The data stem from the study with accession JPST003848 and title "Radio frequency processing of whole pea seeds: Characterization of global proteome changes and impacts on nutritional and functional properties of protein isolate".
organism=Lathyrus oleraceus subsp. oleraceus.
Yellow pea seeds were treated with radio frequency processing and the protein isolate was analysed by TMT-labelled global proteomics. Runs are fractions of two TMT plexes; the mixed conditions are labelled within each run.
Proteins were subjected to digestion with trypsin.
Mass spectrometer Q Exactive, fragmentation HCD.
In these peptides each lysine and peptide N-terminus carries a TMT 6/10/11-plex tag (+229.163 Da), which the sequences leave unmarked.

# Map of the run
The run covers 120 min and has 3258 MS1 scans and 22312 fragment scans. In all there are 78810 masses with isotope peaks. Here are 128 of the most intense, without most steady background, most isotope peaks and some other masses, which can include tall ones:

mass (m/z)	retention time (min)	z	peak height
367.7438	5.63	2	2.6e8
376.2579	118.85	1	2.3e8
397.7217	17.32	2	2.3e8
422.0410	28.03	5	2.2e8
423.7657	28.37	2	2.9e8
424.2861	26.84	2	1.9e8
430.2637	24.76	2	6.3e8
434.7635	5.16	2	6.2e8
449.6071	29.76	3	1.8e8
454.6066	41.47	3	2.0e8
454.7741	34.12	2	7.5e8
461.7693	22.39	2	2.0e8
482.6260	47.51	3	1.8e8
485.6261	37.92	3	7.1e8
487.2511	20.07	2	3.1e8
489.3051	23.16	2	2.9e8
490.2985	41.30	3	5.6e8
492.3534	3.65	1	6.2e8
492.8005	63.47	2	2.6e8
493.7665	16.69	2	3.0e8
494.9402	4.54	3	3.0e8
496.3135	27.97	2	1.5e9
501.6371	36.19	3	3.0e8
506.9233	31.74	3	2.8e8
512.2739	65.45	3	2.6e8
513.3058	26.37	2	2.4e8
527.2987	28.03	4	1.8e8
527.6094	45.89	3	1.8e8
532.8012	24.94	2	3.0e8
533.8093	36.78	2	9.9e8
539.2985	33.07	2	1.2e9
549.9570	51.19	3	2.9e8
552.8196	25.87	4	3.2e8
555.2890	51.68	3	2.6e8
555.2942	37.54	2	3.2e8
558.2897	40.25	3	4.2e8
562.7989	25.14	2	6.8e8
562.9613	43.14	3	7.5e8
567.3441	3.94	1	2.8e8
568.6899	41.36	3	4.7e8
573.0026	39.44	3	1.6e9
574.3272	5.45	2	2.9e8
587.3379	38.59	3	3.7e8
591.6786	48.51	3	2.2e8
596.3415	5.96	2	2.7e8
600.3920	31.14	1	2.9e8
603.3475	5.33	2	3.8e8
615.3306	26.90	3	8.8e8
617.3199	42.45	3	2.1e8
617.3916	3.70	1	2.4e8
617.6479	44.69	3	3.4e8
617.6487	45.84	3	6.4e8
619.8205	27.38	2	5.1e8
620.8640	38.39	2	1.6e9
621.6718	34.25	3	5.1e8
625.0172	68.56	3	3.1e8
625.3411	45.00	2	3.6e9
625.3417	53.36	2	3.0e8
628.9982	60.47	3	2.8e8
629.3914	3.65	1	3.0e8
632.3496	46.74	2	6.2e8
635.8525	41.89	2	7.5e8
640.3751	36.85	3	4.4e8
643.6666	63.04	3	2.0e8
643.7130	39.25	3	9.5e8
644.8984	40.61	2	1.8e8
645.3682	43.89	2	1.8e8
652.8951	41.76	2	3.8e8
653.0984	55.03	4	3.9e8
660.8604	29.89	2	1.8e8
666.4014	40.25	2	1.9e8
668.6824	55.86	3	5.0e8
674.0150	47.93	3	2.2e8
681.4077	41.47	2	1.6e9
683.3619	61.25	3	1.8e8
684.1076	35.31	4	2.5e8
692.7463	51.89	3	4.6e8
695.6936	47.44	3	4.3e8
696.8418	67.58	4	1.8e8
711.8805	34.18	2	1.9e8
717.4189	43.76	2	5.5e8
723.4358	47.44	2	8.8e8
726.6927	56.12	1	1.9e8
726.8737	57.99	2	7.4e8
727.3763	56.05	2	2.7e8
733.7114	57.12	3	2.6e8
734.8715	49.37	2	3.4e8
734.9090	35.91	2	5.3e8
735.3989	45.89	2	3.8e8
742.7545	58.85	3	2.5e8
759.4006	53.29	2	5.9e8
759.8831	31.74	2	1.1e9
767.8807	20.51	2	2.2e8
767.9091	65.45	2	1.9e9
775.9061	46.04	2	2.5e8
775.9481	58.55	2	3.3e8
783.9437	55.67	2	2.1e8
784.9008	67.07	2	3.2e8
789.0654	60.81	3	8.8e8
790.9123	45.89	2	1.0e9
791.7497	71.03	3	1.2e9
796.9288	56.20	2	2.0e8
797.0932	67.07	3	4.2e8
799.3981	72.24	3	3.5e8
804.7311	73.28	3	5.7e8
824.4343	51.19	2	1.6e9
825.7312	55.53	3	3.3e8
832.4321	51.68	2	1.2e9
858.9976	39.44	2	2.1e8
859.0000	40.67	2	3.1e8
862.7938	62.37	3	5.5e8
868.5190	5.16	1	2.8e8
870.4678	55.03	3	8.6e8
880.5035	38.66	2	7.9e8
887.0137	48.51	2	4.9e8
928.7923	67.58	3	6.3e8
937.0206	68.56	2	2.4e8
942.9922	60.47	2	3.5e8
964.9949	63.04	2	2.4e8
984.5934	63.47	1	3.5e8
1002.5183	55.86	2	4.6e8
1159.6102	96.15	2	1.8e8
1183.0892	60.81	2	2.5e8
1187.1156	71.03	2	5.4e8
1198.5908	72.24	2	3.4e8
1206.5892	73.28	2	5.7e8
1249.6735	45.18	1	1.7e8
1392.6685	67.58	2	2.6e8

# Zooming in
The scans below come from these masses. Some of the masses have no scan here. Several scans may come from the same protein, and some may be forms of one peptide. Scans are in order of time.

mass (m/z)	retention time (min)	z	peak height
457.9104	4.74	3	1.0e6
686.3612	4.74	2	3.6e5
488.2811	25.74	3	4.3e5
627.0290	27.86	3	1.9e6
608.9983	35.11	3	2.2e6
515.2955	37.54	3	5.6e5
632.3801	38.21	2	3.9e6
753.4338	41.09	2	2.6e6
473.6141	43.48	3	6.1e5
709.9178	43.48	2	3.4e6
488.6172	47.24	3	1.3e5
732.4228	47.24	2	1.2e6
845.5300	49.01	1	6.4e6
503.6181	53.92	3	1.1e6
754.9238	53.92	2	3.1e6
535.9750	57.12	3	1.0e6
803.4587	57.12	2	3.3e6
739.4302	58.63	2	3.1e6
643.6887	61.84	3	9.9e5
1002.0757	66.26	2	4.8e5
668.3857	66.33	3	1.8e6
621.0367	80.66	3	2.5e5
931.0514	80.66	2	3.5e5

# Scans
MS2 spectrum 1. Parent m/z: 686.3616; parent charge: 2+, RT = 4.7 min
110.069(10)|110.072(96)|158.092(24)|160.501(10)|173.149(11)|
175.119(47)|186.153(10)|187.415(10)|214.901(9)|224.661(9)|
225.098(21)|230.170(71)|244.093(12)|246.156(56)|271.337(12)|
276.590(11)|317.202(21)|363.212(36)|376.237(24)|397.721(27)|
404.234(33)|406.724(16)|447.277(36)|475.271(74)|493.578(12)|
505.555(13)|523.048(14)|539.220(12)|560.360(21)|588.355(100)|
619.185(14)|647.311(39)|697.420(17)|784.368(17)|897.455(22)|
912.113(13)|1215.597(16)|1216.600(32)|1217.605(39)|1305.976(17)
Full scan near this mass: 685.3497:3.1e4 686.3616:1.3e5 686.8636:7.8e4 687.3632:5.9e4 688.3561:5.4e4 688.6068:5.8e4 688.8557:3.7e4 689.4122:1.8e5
Ions assigned:
m/z 110.072: imm. H
m/z 158.092: y1-NH3
m/z 175.119: y1
m/z 225.098: int(HS)
m/z 230.170: intact tag
m/z 244.093: int(NE)
m/z 246.156: y2
m/z 317.202: b1
m/z 363.212: b5²⁺
m/z 376.237: a2
m/z 397.721: b6-H2O²⁺
m/z 404.234: b2
m/z 406.724: b6²⁺
m/z 447.277: a3
m/z 475.271: b3
m/z 560.360: a4
m/z 588.355: b4
m/z 647.311: y6
m/z 784.368: y7
m/z 897.455: y8
Shortlist:
- SSAIHSANEAR 99%

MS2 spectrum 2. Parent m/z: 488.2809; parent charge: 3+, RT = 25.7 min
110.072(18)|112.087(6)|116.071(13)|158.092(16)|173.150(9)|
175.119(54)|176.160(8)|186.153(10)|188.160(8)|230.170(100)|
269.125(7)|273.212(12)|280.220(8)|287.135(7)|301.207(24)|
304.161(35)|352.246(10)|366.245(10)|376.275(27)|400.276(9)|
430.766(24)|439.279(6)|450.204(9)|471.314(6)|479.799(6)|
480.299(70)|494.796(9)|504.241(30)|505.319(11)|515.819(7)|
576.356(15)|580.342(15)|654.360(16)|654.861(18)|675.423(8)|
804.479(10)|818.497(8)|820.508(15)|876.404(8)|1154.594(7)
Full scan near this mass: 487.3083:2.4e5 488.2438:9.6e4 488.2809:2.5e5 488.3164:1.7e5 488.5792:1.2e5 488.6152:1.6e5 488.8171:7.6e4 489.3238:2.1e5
Ions assigned:
m/z 112.087: imm. R-NH3
m/z 158.092: y1-NH3
m/z 175.119: y1
m/z 230.170: intact tag
m/z 287.135: y2-NH3
m/z 304.161: y2
m/z 366.245: b3²⁺
m/z 480.299: b5²⁺
m/z 504.241: y4
m/z 515.819: b6²⁺
m/z 580.342: b7²⁺
m/z 876.404: y8
Shortlist:
- KGSLDAEER 99%

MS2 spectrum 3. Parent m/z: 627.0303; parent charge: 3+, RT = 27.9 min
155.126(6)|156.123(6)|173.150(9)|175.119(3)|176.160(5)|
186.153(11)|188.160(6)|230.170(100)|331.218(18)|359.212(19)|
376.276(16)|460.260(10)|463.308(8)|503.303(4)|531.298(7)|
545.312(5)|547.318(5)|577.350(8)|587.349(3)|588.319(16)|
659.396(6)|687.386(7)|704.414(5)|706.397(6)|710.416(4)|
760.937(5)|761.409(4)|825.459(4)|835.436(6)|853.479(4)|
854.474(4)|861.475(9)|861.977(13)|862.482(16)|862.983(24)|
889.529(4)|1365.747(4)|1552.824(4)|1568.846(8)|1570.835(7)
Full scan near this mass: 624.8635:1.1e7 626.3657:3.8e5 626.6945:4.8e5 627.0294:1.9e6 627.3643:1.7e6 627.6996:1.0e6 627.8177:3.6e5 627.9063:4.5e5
Ions assigned:
m/z 230.170: intact tag
m/z 331.218: a1
m/z 359.212: b1
m/z 376.276: y1
m/z 460.260: b2
m/z 463.308: y2
m/z 503.303: a3
m/z 531.298: b3
m/z 577.350: y3
m/z 587.349: b7²⁺
m/z 588.319: b4
m/z 659.396: a5
m/z 687.386: b5
m/z 706.397: y4
m/z 710.416: y9²⁺
m/z 760.937: y10²⁺
m/z 835.436: y5
Shortlist:
- ETAGVKEENSK 99%

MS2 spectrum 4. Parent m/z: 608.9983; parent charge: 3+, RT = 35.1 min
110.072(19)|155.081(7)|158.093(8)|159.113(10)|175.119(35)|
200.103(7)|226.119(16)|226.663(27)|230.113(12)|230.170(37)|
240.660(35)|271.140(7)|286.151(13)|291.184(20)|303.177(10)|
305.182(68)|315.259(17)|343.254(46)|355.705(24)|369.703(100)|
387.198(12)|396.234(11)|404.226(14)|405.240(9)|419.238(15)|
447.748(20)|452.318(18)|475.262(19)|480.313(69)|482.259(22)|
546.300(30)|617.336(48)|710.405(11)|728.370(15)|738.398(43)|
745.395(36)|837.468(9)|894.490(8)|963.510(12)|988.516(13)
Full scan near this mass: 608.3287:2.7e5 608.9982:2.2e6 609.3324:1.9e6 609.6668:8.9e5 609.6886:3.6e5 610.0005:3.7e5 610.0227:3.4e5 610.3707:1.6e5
Ions assigned:
m/z 110.072: imm. H
m/z 158.093: y1-NH3
m/z 175.119: y1
m/z 200.103: int(QA)
m/z 230.113: int(TQ)
m/z 230.170: intact tag
m/z 240.660: b2²⁺
m/z 271.140: int(QAA)
m/z 286.151: y2-NH3
m/z 303.177: y2
m/z 305.182: b3²⁺
m/z 315.259: a1
m/z 343.254: b1
m/z 369.703: b4²⁺
m/z 387.198: y3-NH3
m/z 404.226: y3
m/z 419.238: b5²⁺
m/z 447.748: b6²⁺
m/z 452.318: a2
m/z 475.262: y4
m/z 480.313: b2
m/z 482.259: b7-H2O²⁺
m/z 546.300: y5
m/z 617.336: y6
m/z 710.405: a4
m/z 728.370: y7-NH3
m/z 738.398: b4
m/z 745.395: y7
m/z 837.468: b5
m/z 894.490: b6
m/z 963.510: b7-H2O
m/z 988.516: y10
Shortlist:
- LHEEVGSVQAAATQR 99%

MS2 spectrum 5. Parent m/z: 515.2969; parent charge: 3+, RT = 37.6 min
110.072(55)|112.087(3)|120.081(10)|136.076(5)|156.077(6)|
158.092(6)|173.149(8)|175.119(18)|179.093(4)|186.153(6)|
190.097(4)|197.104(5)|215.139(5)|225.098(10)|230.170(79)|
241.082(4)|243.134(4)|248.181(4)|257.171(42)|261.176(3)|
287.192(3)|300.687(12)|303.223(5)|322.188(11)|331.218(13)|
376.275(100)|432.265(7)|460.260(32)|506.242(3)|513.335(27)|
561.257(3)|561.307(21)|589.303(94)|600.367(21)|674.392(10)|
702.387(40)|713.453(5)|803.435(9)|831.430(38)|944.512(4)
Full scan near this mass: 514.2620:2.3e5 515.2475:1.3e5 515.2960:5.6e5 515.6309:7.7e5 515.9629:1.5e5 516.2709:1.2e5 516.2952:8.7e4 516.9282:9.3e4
Ions assigned:
m/z 110.072: imm. H
m/z 197.104: int(SH-CO)
m/z 215.139: int(EL-CO)
m/z 225.098: int(SH)
m/z 230.170: intact tag
m/z 243.134: int(EL)
m/z 257.171: y2²⁺
m/z 300.687: y3²⁺
m/z 303.223: a1
m/z 331.218: b1
m/z 376.275: y1
m/z 432.265: a2
m/z 460.260: b2
m/z 513.335: y2
m/z 561.307: a3
m/z 589.303: b3
m/z 600.367: y3
m/z 674.392: a4
m/z 702.387: b4
m/z 713.453: y4
m/z 803.435: a5
m/z 831.430: b5
m/z 944.512: b6
Shortlist:
- TEELELSHK 99%

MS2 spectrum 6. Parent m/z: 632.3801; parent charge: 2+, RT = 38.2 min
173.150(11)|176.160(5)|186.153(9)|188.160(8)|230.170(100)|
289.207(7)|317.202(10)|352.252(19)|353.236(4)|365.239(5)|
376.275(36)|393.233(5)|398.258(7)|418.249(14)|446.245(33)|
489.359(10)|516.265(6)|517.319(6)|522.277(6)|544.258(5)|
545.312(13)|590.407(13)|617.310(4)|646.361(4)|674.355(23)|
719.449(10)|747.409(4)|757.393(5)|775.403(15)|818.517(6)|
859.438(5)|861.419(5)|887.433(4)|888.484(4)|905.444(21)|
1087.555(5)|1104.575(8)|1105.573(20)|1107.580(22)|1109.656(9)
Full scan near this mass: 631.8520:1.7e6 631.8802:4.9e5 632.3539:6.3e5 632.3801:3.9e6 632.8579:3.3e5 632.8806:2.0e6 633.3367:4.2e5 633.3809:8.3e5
Ions assigned:
m/z 230.170: intact tag
m/z 289.207: a1
m/z 317.202: b1
m/z 376.275: y1
m/z 418.249: a2
m/z 446.245: b2
m/z 489.359: y2
m/z 517.319: a3
m/z 545.312: b3
m/z 590.407: y3
m/z 646.361: a4
m/z 674.355: b4
m/z 719.449: y4
m/z 747.409: a5
m/z 757.393: b5-H2O
m/z 775.403: b5
m/z 818.517: y5
m/z 888.484: b6
Shortlist:
- SEVETLK 99%

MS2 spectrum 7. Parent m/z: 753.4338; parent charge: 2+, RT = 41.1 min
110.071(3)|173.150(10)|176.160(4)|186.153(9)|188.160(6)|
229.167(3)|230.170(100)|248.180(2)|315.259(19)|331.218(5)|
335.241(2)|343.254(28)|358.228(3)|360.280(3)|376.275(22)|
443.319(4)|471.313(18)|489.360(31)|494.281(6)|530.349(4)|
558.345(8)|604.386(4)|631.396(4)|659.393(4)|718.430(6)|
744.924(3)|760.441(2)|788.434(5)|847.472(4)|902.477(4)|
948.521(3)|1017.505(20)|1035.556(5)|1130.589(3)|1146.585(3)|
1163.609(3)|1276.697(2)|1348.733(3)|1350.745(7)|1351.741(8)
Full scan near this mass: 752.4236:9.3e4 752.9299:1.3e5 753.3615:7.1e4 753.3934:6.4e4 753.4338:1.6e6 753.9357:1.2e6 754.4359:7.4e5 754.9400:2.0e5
Ions assigned:
m/z 230.170: intact tag
m/z 315.259: a1
m/z 343.254: b1
m/z 376.275: y1
m/z 443.319: a2
m/z 471.313: b2
m/z 489.360: y2
m/z 530.349: a3
m/z 558.345: b3
m/z 604.386: y3
m/z 631.396: a4
m/z 659.393: b4
m/z 718.430: y4
m/z 744.924: parent-NH3²⁺
m/z 760.441: a5
m/z 788.434: b5
m/z 847.472: y5
m/z 902.477: b6
m/z 948.521: y6
m/z 1017.505: b7
m/z 1035.556: y7
m/z 1130.589: b8
m/z 1146.585: y8-NH3
m/z 1163.609: y8
Shortlist:
- LQSTENDLK 99%

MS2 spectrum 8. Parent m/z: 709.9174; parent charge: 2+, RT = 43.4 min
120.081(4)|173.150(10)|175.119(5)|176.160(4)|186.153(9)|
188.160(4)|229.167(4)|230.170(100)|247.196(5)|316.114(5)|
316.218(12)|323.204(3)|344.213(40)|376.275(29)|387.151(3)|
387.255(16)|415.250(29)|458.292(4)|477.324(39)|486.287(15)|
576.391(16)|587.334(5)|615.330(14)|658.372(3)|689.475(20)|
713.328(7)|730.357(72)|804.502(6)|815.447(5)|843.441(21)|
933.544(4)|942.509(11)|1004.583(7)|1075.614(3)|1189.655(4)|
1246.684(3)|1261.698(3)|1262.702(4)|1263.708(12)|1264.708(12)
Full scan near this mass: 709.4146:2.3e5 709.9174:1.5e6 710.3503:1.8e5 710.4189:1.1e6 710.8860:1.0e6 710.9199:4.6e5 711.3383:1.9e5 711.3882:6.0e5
Ions assigned:
m/z 230.170: intact tag
m/z 316.114: int(AED)
m/z 316.218: a1
m/z 344.213: b1
m/z 376.275: y1
m/z 387.151: int(AAED)
m/z 387.255: a2
m/z 415.250: b2
m/z 458.292: a3
m/z 477.324: y2
m/z 486.287: b3
m/z 576.391: y3
m/z 587.334: a4
m/z 615.330: b4
m/z 689.475: y4
m/z 713.328: b5-NH3
m/z 730.357: b5
m/z 804.502: y5
m/z 815.447: a6
m/z 843.441: b6
m/z 933.544: y6
m/z 942.509: b7
m/z 1004.583: y7
m/z 1075.614: y8
Shortlist:
- NAAEDLVTK 99%

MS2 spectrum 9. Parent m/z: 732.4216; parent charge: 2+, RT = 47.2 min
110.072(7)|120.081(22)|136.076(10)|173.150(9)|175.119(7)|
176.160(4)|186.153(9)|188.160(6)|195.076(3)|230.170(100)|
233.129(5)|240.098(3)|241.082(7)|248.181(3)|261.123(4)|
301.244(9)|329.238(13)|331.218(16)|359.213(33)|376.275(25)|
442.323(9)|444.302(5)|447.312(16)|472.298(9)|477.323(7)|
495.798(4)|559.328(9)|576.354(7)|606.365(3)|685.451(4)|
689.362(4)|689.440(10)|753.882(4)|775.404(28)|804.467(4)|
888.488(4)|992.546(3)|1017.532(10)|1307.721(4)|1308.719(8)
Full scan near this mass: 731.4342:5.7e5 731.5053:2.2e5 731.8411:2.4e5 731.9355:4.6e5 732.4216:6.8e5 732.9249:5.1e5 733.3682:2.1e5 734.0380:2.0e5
Ions assigned:
m/z 230.170: intact tag
m/z 331.218: a1
m/z 359.213: b1
m/z 376.275: y1
m/z 444.302: a2
m/z 447.312: y2
m/z 472.298: b2
m/z 559.328: b3
m/z 576.354: y3
m/z 689.440: y4
m/z 775.404: b5
m/z 804.467: y5
m/z 888.488: b6
m/z 992.546: y7
m/z 1017.532: b7
Shortlist:
- ELSTDLEAK 99%

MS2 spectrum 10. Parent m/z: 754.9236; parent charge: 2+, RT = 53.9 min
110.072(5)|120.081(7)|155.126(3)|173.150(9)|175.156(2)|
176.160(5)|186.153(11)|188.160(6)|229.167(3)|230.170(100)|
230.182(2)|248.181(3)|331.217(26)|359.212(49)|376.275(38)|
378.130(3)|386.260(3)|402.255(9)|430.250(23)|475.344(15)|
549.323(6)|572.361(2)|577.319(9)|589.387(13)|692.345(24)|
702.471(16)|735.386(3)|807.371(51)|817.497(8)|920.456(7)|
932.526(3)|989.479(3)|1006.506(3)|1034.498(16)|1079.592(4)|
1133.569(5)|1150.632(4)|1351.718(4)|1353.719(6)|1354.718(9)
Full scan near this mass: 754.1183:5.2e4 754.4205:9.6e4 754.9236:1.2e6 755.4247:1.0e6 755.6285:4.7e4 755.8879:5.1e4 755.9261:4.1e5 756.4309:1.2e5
Ions assigned:
m/z 120.081: imm. F
m/z 230.170: intact tag
m/z 331.217: a1
m/z 359.212: b1
m/z 376.275: y1
m/z 378.130: int(FDD)
m/z 402.255: a2
m/z 430.250: b2
m/z 475.344: y2
m/z 549.323: a3
m/z 572.361: y3-NH3
m/z 577.319: b3
m/z 589.387: y3
m/z 692.345: b4
m/z 702.471: y4
m/z 807.371: b5
m/z 817.497: y5
m/z 920.456: b6
m/z 932.526: y6
m/z 1006.506: a7
m/z 1034.498: b7
m/z 1079.592: y7
m/z 1133.569: b8
m/z 1150.632: y8
Shortlist:
- EAFDDLNVK 99%

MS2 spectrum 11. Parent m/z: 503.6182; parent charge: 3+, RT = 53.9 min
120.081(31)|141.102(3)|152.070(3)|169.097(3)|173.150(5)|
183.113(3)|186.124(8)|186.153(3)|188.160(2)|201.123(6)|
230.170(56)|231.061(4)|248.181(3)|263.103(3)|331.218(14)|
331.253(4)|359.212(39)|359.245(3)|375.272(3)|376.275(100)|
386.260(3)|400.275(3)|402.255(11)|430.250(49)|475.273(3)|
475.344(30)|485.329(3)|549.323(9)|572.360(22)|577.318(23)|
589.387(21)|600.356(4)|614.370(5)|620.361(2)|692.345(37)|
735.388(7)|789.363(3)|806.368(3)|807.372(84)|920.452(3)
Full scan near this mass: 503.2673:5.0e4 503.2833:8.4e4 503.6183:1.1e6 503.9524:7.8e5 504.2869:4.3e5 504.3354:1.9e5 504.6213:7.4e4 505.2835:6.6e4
The same neutral mass as scan 10, at another charge and at about the same time. Recurring here: scan 10's b2, b3, b4, b5, b6, y1, y2 and y3.
Ions assigned:
m/z 120.081: imm. F
m/z 230.170: intact tag
m/z 231.061: int(DD)
m/z 263.103: int(FD)
m/z 331.218: a1
m/z 359.212: b1
m/z 359.245: y1-NH3
m/z 376.275: y1
m/z 402.255: a2
m/z 430.250: b2
m/z 475.344: y2
m/z 549.323: a3
m/z 572.360: y3-NH3
m/z 577.318: b3
m/z 589.387: y3
m/z 692.345: b4
m/z 789.363: b5-H2O
m/z 807.372: b5
m/z 920.452: b6
Shortlist:
- EAFDDLNVK 99%

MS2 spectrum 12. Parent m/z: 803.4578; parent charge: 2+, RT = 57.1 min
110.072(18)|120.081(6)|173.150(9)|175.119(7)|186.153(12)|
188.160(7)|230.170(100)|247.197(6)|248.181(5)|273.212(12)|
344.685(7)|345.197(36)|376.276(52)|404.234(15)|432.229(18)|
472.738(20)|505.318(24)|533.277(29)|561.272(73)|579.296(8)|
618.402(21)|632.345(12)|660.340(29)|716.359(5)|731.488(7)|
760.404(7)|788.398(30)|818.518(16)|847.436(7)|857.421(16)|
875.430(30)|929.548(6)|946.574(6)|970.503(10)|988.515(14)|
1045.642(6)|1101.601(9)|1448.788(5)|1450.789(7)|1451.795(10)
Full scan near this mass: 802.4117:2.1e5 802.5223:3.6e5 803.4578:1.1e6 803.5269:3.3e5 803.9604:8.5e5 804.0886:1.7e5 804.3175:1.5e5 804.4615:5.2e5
Ions assigned:
m/z 230.170: intact tag
m/z 345.197: b1
m/z 376.276: y1
m/z 404.234: a2
m/z 432.229: b2
m/z 505.318: y2
m/z 533.277: a3
m/z 561.272: b3
m/z 618.402: y3
m/z 632.345: a4
m/z 660.340: b4
m/z 731.488: y4
m/z 760.404: a5
m/z 788.398: b5
m/z 818.518: y5
m/z 847.436: a6
m/z 857.421: b6-H2O
m/z 875.430: b6
m/z 929.548: y6-NH3
m/z 946.574: y6
m/z 970.503: b7-H2O
m/z 988.515: b7
m/z 1045.642: y7
m/z 1101.601: b8
Shortlist:
- DSEVQSLLEK 99%

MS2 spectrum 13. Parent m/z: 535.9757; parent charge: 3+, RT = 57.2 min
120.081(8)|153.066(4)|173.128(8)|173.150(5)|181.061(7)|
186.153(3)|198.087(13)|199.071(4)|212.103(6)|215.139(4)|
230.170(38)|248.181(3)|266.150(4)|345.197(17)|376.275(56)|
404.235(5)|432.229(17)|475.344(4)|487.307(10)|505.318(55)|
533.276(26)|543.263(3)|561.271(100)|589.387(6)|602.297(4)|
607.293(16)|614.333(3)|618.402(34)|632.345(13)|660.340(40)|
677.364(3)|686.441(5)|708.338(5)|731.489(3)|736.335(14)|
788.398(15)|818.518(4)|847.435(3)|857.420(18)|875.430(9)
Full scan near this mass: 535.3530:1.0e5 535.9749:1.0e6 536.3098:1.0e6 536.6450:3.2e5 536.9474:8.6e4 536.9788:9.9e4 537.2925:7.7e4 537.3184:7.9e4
Same neutral mass as scan 12, in a different charge state and at about the same time. The peaks in common include that scan's b4, b5, b6, y1, y2, y3, y4 and y5.
Ions assigned:
m/z 230.170: intact tag
m/z 345.197: b1
m/z 376.275: y1
m/z 404.235: a2
m/z 432.229: b2
m/z 487.307: y2-H2O
m/z 505.318: y2
m/z 533.276: a3
m/z 543.263: b3-H2O
m/z 561.271: b3
m/z 618.402: y3
m/z 632.345: a4
m/z 660.340: b4
m/z 731.489: y4
m/z 788.398: b5
m/z 818.518: y5
m/z 847.435: a6
m/z 857.420: b6-H2O
m/z 875.430: b6
Shortlist:
- DSEVQSLLEK 99%

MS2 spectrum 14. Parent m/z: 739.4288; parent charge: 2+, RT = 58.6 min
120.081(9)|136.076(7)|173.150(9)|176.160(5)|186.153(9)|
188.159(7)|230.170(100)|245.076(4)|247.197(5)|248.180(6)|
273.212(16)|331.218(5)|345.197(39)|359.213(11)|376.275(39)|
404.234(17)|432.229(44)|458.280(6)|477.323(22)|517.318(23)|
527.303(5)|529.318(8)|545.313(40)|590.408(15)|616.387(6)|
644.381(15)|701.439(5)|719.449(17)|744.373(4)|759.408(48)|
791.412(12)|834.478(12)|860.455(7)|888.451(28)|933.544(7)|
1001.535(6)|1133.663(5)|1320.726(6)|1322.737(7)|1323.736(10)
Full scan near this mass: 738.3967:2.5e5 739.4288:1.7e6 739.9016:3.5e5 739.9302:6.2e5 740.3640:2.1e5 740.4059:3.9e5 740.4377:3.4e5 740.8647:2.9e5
Ions assigned:
m/z 230.170: intact tag
m/z 245.076: int(DE)
m/z 345.197: b1
m/z 376.275: y1
m/z 404.234: a2
m/z 432.229: b2
m/z 477.323: y2
m/z 517.318: a3
m/z 527.303: b3-H2O
m/z 545.313: b3
m/z 590.408: y3
m/z 616.387: a4
m/z 644.381: b4
m/z 701.439: y4-H2O
m/z 719.449: y4
m/z 759.408: b5
m/z 834.478: y5
m/z 860.455: a6
m/z 888.451: b6
m/z 933.544: y6
m/z 1001.535: b7
m/z 1133.663: y8
Shortlist:
- DSLVDELTK 99%

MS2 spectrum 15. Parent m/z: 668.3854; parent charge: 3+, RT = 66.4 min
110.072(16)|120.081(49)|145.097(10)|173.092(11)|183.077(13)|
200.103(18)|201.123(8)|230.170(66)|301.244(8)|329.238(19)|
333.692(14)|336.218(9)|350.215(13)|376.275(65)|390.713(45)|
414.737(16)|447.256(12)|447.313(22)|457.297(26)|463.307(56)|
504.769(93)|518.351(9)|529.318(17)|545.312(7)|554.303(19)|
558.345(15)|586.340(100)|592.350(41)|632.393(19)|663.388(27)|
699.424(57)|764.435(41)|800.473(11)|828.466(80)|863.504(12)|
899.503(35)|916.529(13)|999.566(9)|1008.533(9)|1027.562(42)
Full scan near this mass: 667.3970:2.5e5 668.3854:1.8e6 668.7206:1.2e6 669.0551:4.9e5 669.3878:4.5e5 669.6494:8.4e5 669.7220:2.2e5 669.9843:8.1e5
Ions assigned:
m/z 145.097: int(TA-CO)
m/z 173.092: int(TA)
m/z 200.103: int(AQ)
m/z 201.123: int(VT)
m/z 230.170: intact tag
m/z 301.244: a1
m/z 329.238: b1
m/z 376.275: y1
m/z 457.297: b2
m/z 463.307: y2
m/z 558.345: a3
m/z 586.340: b3
m/z 592.350: y3
m/z 663.388: y4
m/z 699.424: b4
m/z 764.435: y5
m/z 800.473: a5
m/z 828.466: b5
m/z 863.504: y6
m/z 899.503: b6
m/z 999.566: a7
m/z 1027.562: b7
Shortlist:
- VQEIEAQLVTAESK 99%

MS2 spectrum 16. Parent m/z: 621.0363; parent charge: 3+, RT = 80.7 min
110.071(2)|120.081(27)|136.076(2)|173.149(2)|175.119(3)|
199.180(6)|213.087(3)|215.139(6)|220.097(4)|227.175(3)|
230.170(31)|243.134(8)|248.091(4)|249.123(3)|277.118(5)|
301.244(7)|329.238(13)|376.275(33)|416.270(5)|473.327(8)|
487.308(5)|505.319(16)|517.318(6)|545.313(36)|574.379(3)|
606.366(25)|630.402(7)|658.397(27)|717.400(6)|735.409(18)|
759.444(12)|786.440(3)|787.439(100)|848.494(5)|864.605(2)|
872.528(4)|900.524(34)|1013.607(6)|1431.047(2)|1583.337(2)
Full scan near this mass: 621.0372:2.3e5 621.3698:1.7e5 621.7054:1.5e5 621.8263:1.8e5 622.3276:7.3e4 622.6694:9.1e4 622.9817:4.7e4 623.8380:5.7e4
Ions assigned:
m/z 199.180: int(LL-CO)
m/z 215.139: int(EL-CO)
m/z 227.175: int(LL)
m/z 230.170: intact tag
m/z 243.134: int(EL)
m/z 301.244: a1
m/z 329.238: b1
m/z 376.275: y1
m/z 416.270: b2
m/z 487.308: y2-H2O
m/z 505.319: y2
m/z 517.318: a3
m/z 545.313: b3
m/z 606.366: y3
m/z 630.402: a4
m/z 658.397: b4
m/z 717.400: y4-H2O
m/z 735.409: y4
m/z 759.444: a5
m/z 787.439: b5
m/z 848.494: y5
m/z 872.528: a6
m/z 900.524: b6
m/z 1013.607: b7
Shortlist:
- VSELELLLETEK 99%

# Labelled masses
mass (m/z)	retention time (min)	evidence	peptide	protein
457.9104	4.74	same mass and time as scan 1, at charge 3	SSAIHSANEAR	Uncharacterized protein (A0A9D4VSV0)
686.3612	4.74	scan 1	SSAIHSANEAR	Uncharacterized protein (A0A9D4VSV0)
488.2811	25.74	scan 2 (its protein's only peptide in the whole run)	KGSLDAEER	Uncharacterized protein (A0A9D4WKU0) (rests on one peptide)
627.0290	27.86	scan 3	ETAGVKEENSK	Uncharacterized protein (A0A9D4VSV0)
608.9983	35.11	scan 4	LHEEVGSVQAAATQR	Uncharacterized protein (A0A9D4VSV0)
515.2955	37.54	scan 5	TEELELSHK	Uncharacterized protein (A0A9D4VSV0)
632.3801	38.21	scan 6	SEVETLK	Uncharacterized protein (A0A9D4VSV0)
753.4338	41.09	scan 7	LQSTENDLK	Uncharacterized protein (A0A9D4VSV0)
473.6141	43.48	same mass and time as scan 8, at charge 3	NAAEDLVTK	Uncharacterized protein (A0A9D4VSV0)
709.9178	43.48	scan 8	NAAEDLVTK	Uncharacterized protein (A0A9D4VSV0)
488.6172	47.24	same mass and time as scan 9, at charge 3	ELSTDLEAK	Uncharacterized protein (A0A9D4VSV0)
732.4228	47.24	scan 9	ELSTDLEAK	Uncharacterized protein (A0A9D4VSV0)
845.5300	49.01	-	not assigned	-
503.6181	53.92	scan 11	EAFDDLNVK	Uncharacterized protein (A0A9D4VSV0)
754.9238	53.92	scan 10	EAFDDLNVK	Uncharacterized protein (A0A9D4VSV0)
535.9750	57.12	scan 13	DSEVQSLLEK	Uncharacterized protein (A0A9D4VSV0)
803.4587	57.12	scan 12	DSEVQSLLEK	Uncharacterized protein (A0A9D4VSV0)
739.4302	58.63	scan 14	DSLVDELTK	Uncharacterized protein (A0A9D4VSV0)
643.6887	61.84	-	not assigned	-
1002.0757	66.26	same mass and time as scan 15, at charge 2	VQEIEAQLVTAESK	Uncharacterized protein (A0A9D4VSV0)
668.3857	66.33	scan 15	VQEIEAQLVTAESK	Uncharacterized protein (A0A9D4VSV0)
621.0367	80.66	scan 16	VSELELLLETEK	Uncharacterized protein (A0A9D4VSV0)
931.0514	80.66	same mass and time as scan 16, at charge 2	VSELELLLETEK	Uncharacterized protein (A0A9D4VSV0)

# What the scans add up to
- Scans 1, 3, 4, 5, 6, 7, 8, 9, 10, 11, 12, 13, 14, 15 and 16: 13 peptides of Uncharacterized protein (KIW84_074098, A0A9D4VSV0). These scans cover residues 132-140, 179-187, 307-315, 413-421, 625-636, 744-752, 815-824, 933-943, 1027-1037, 1075-1083, 1139-1145 and 1158-1186 of its 1360 residues.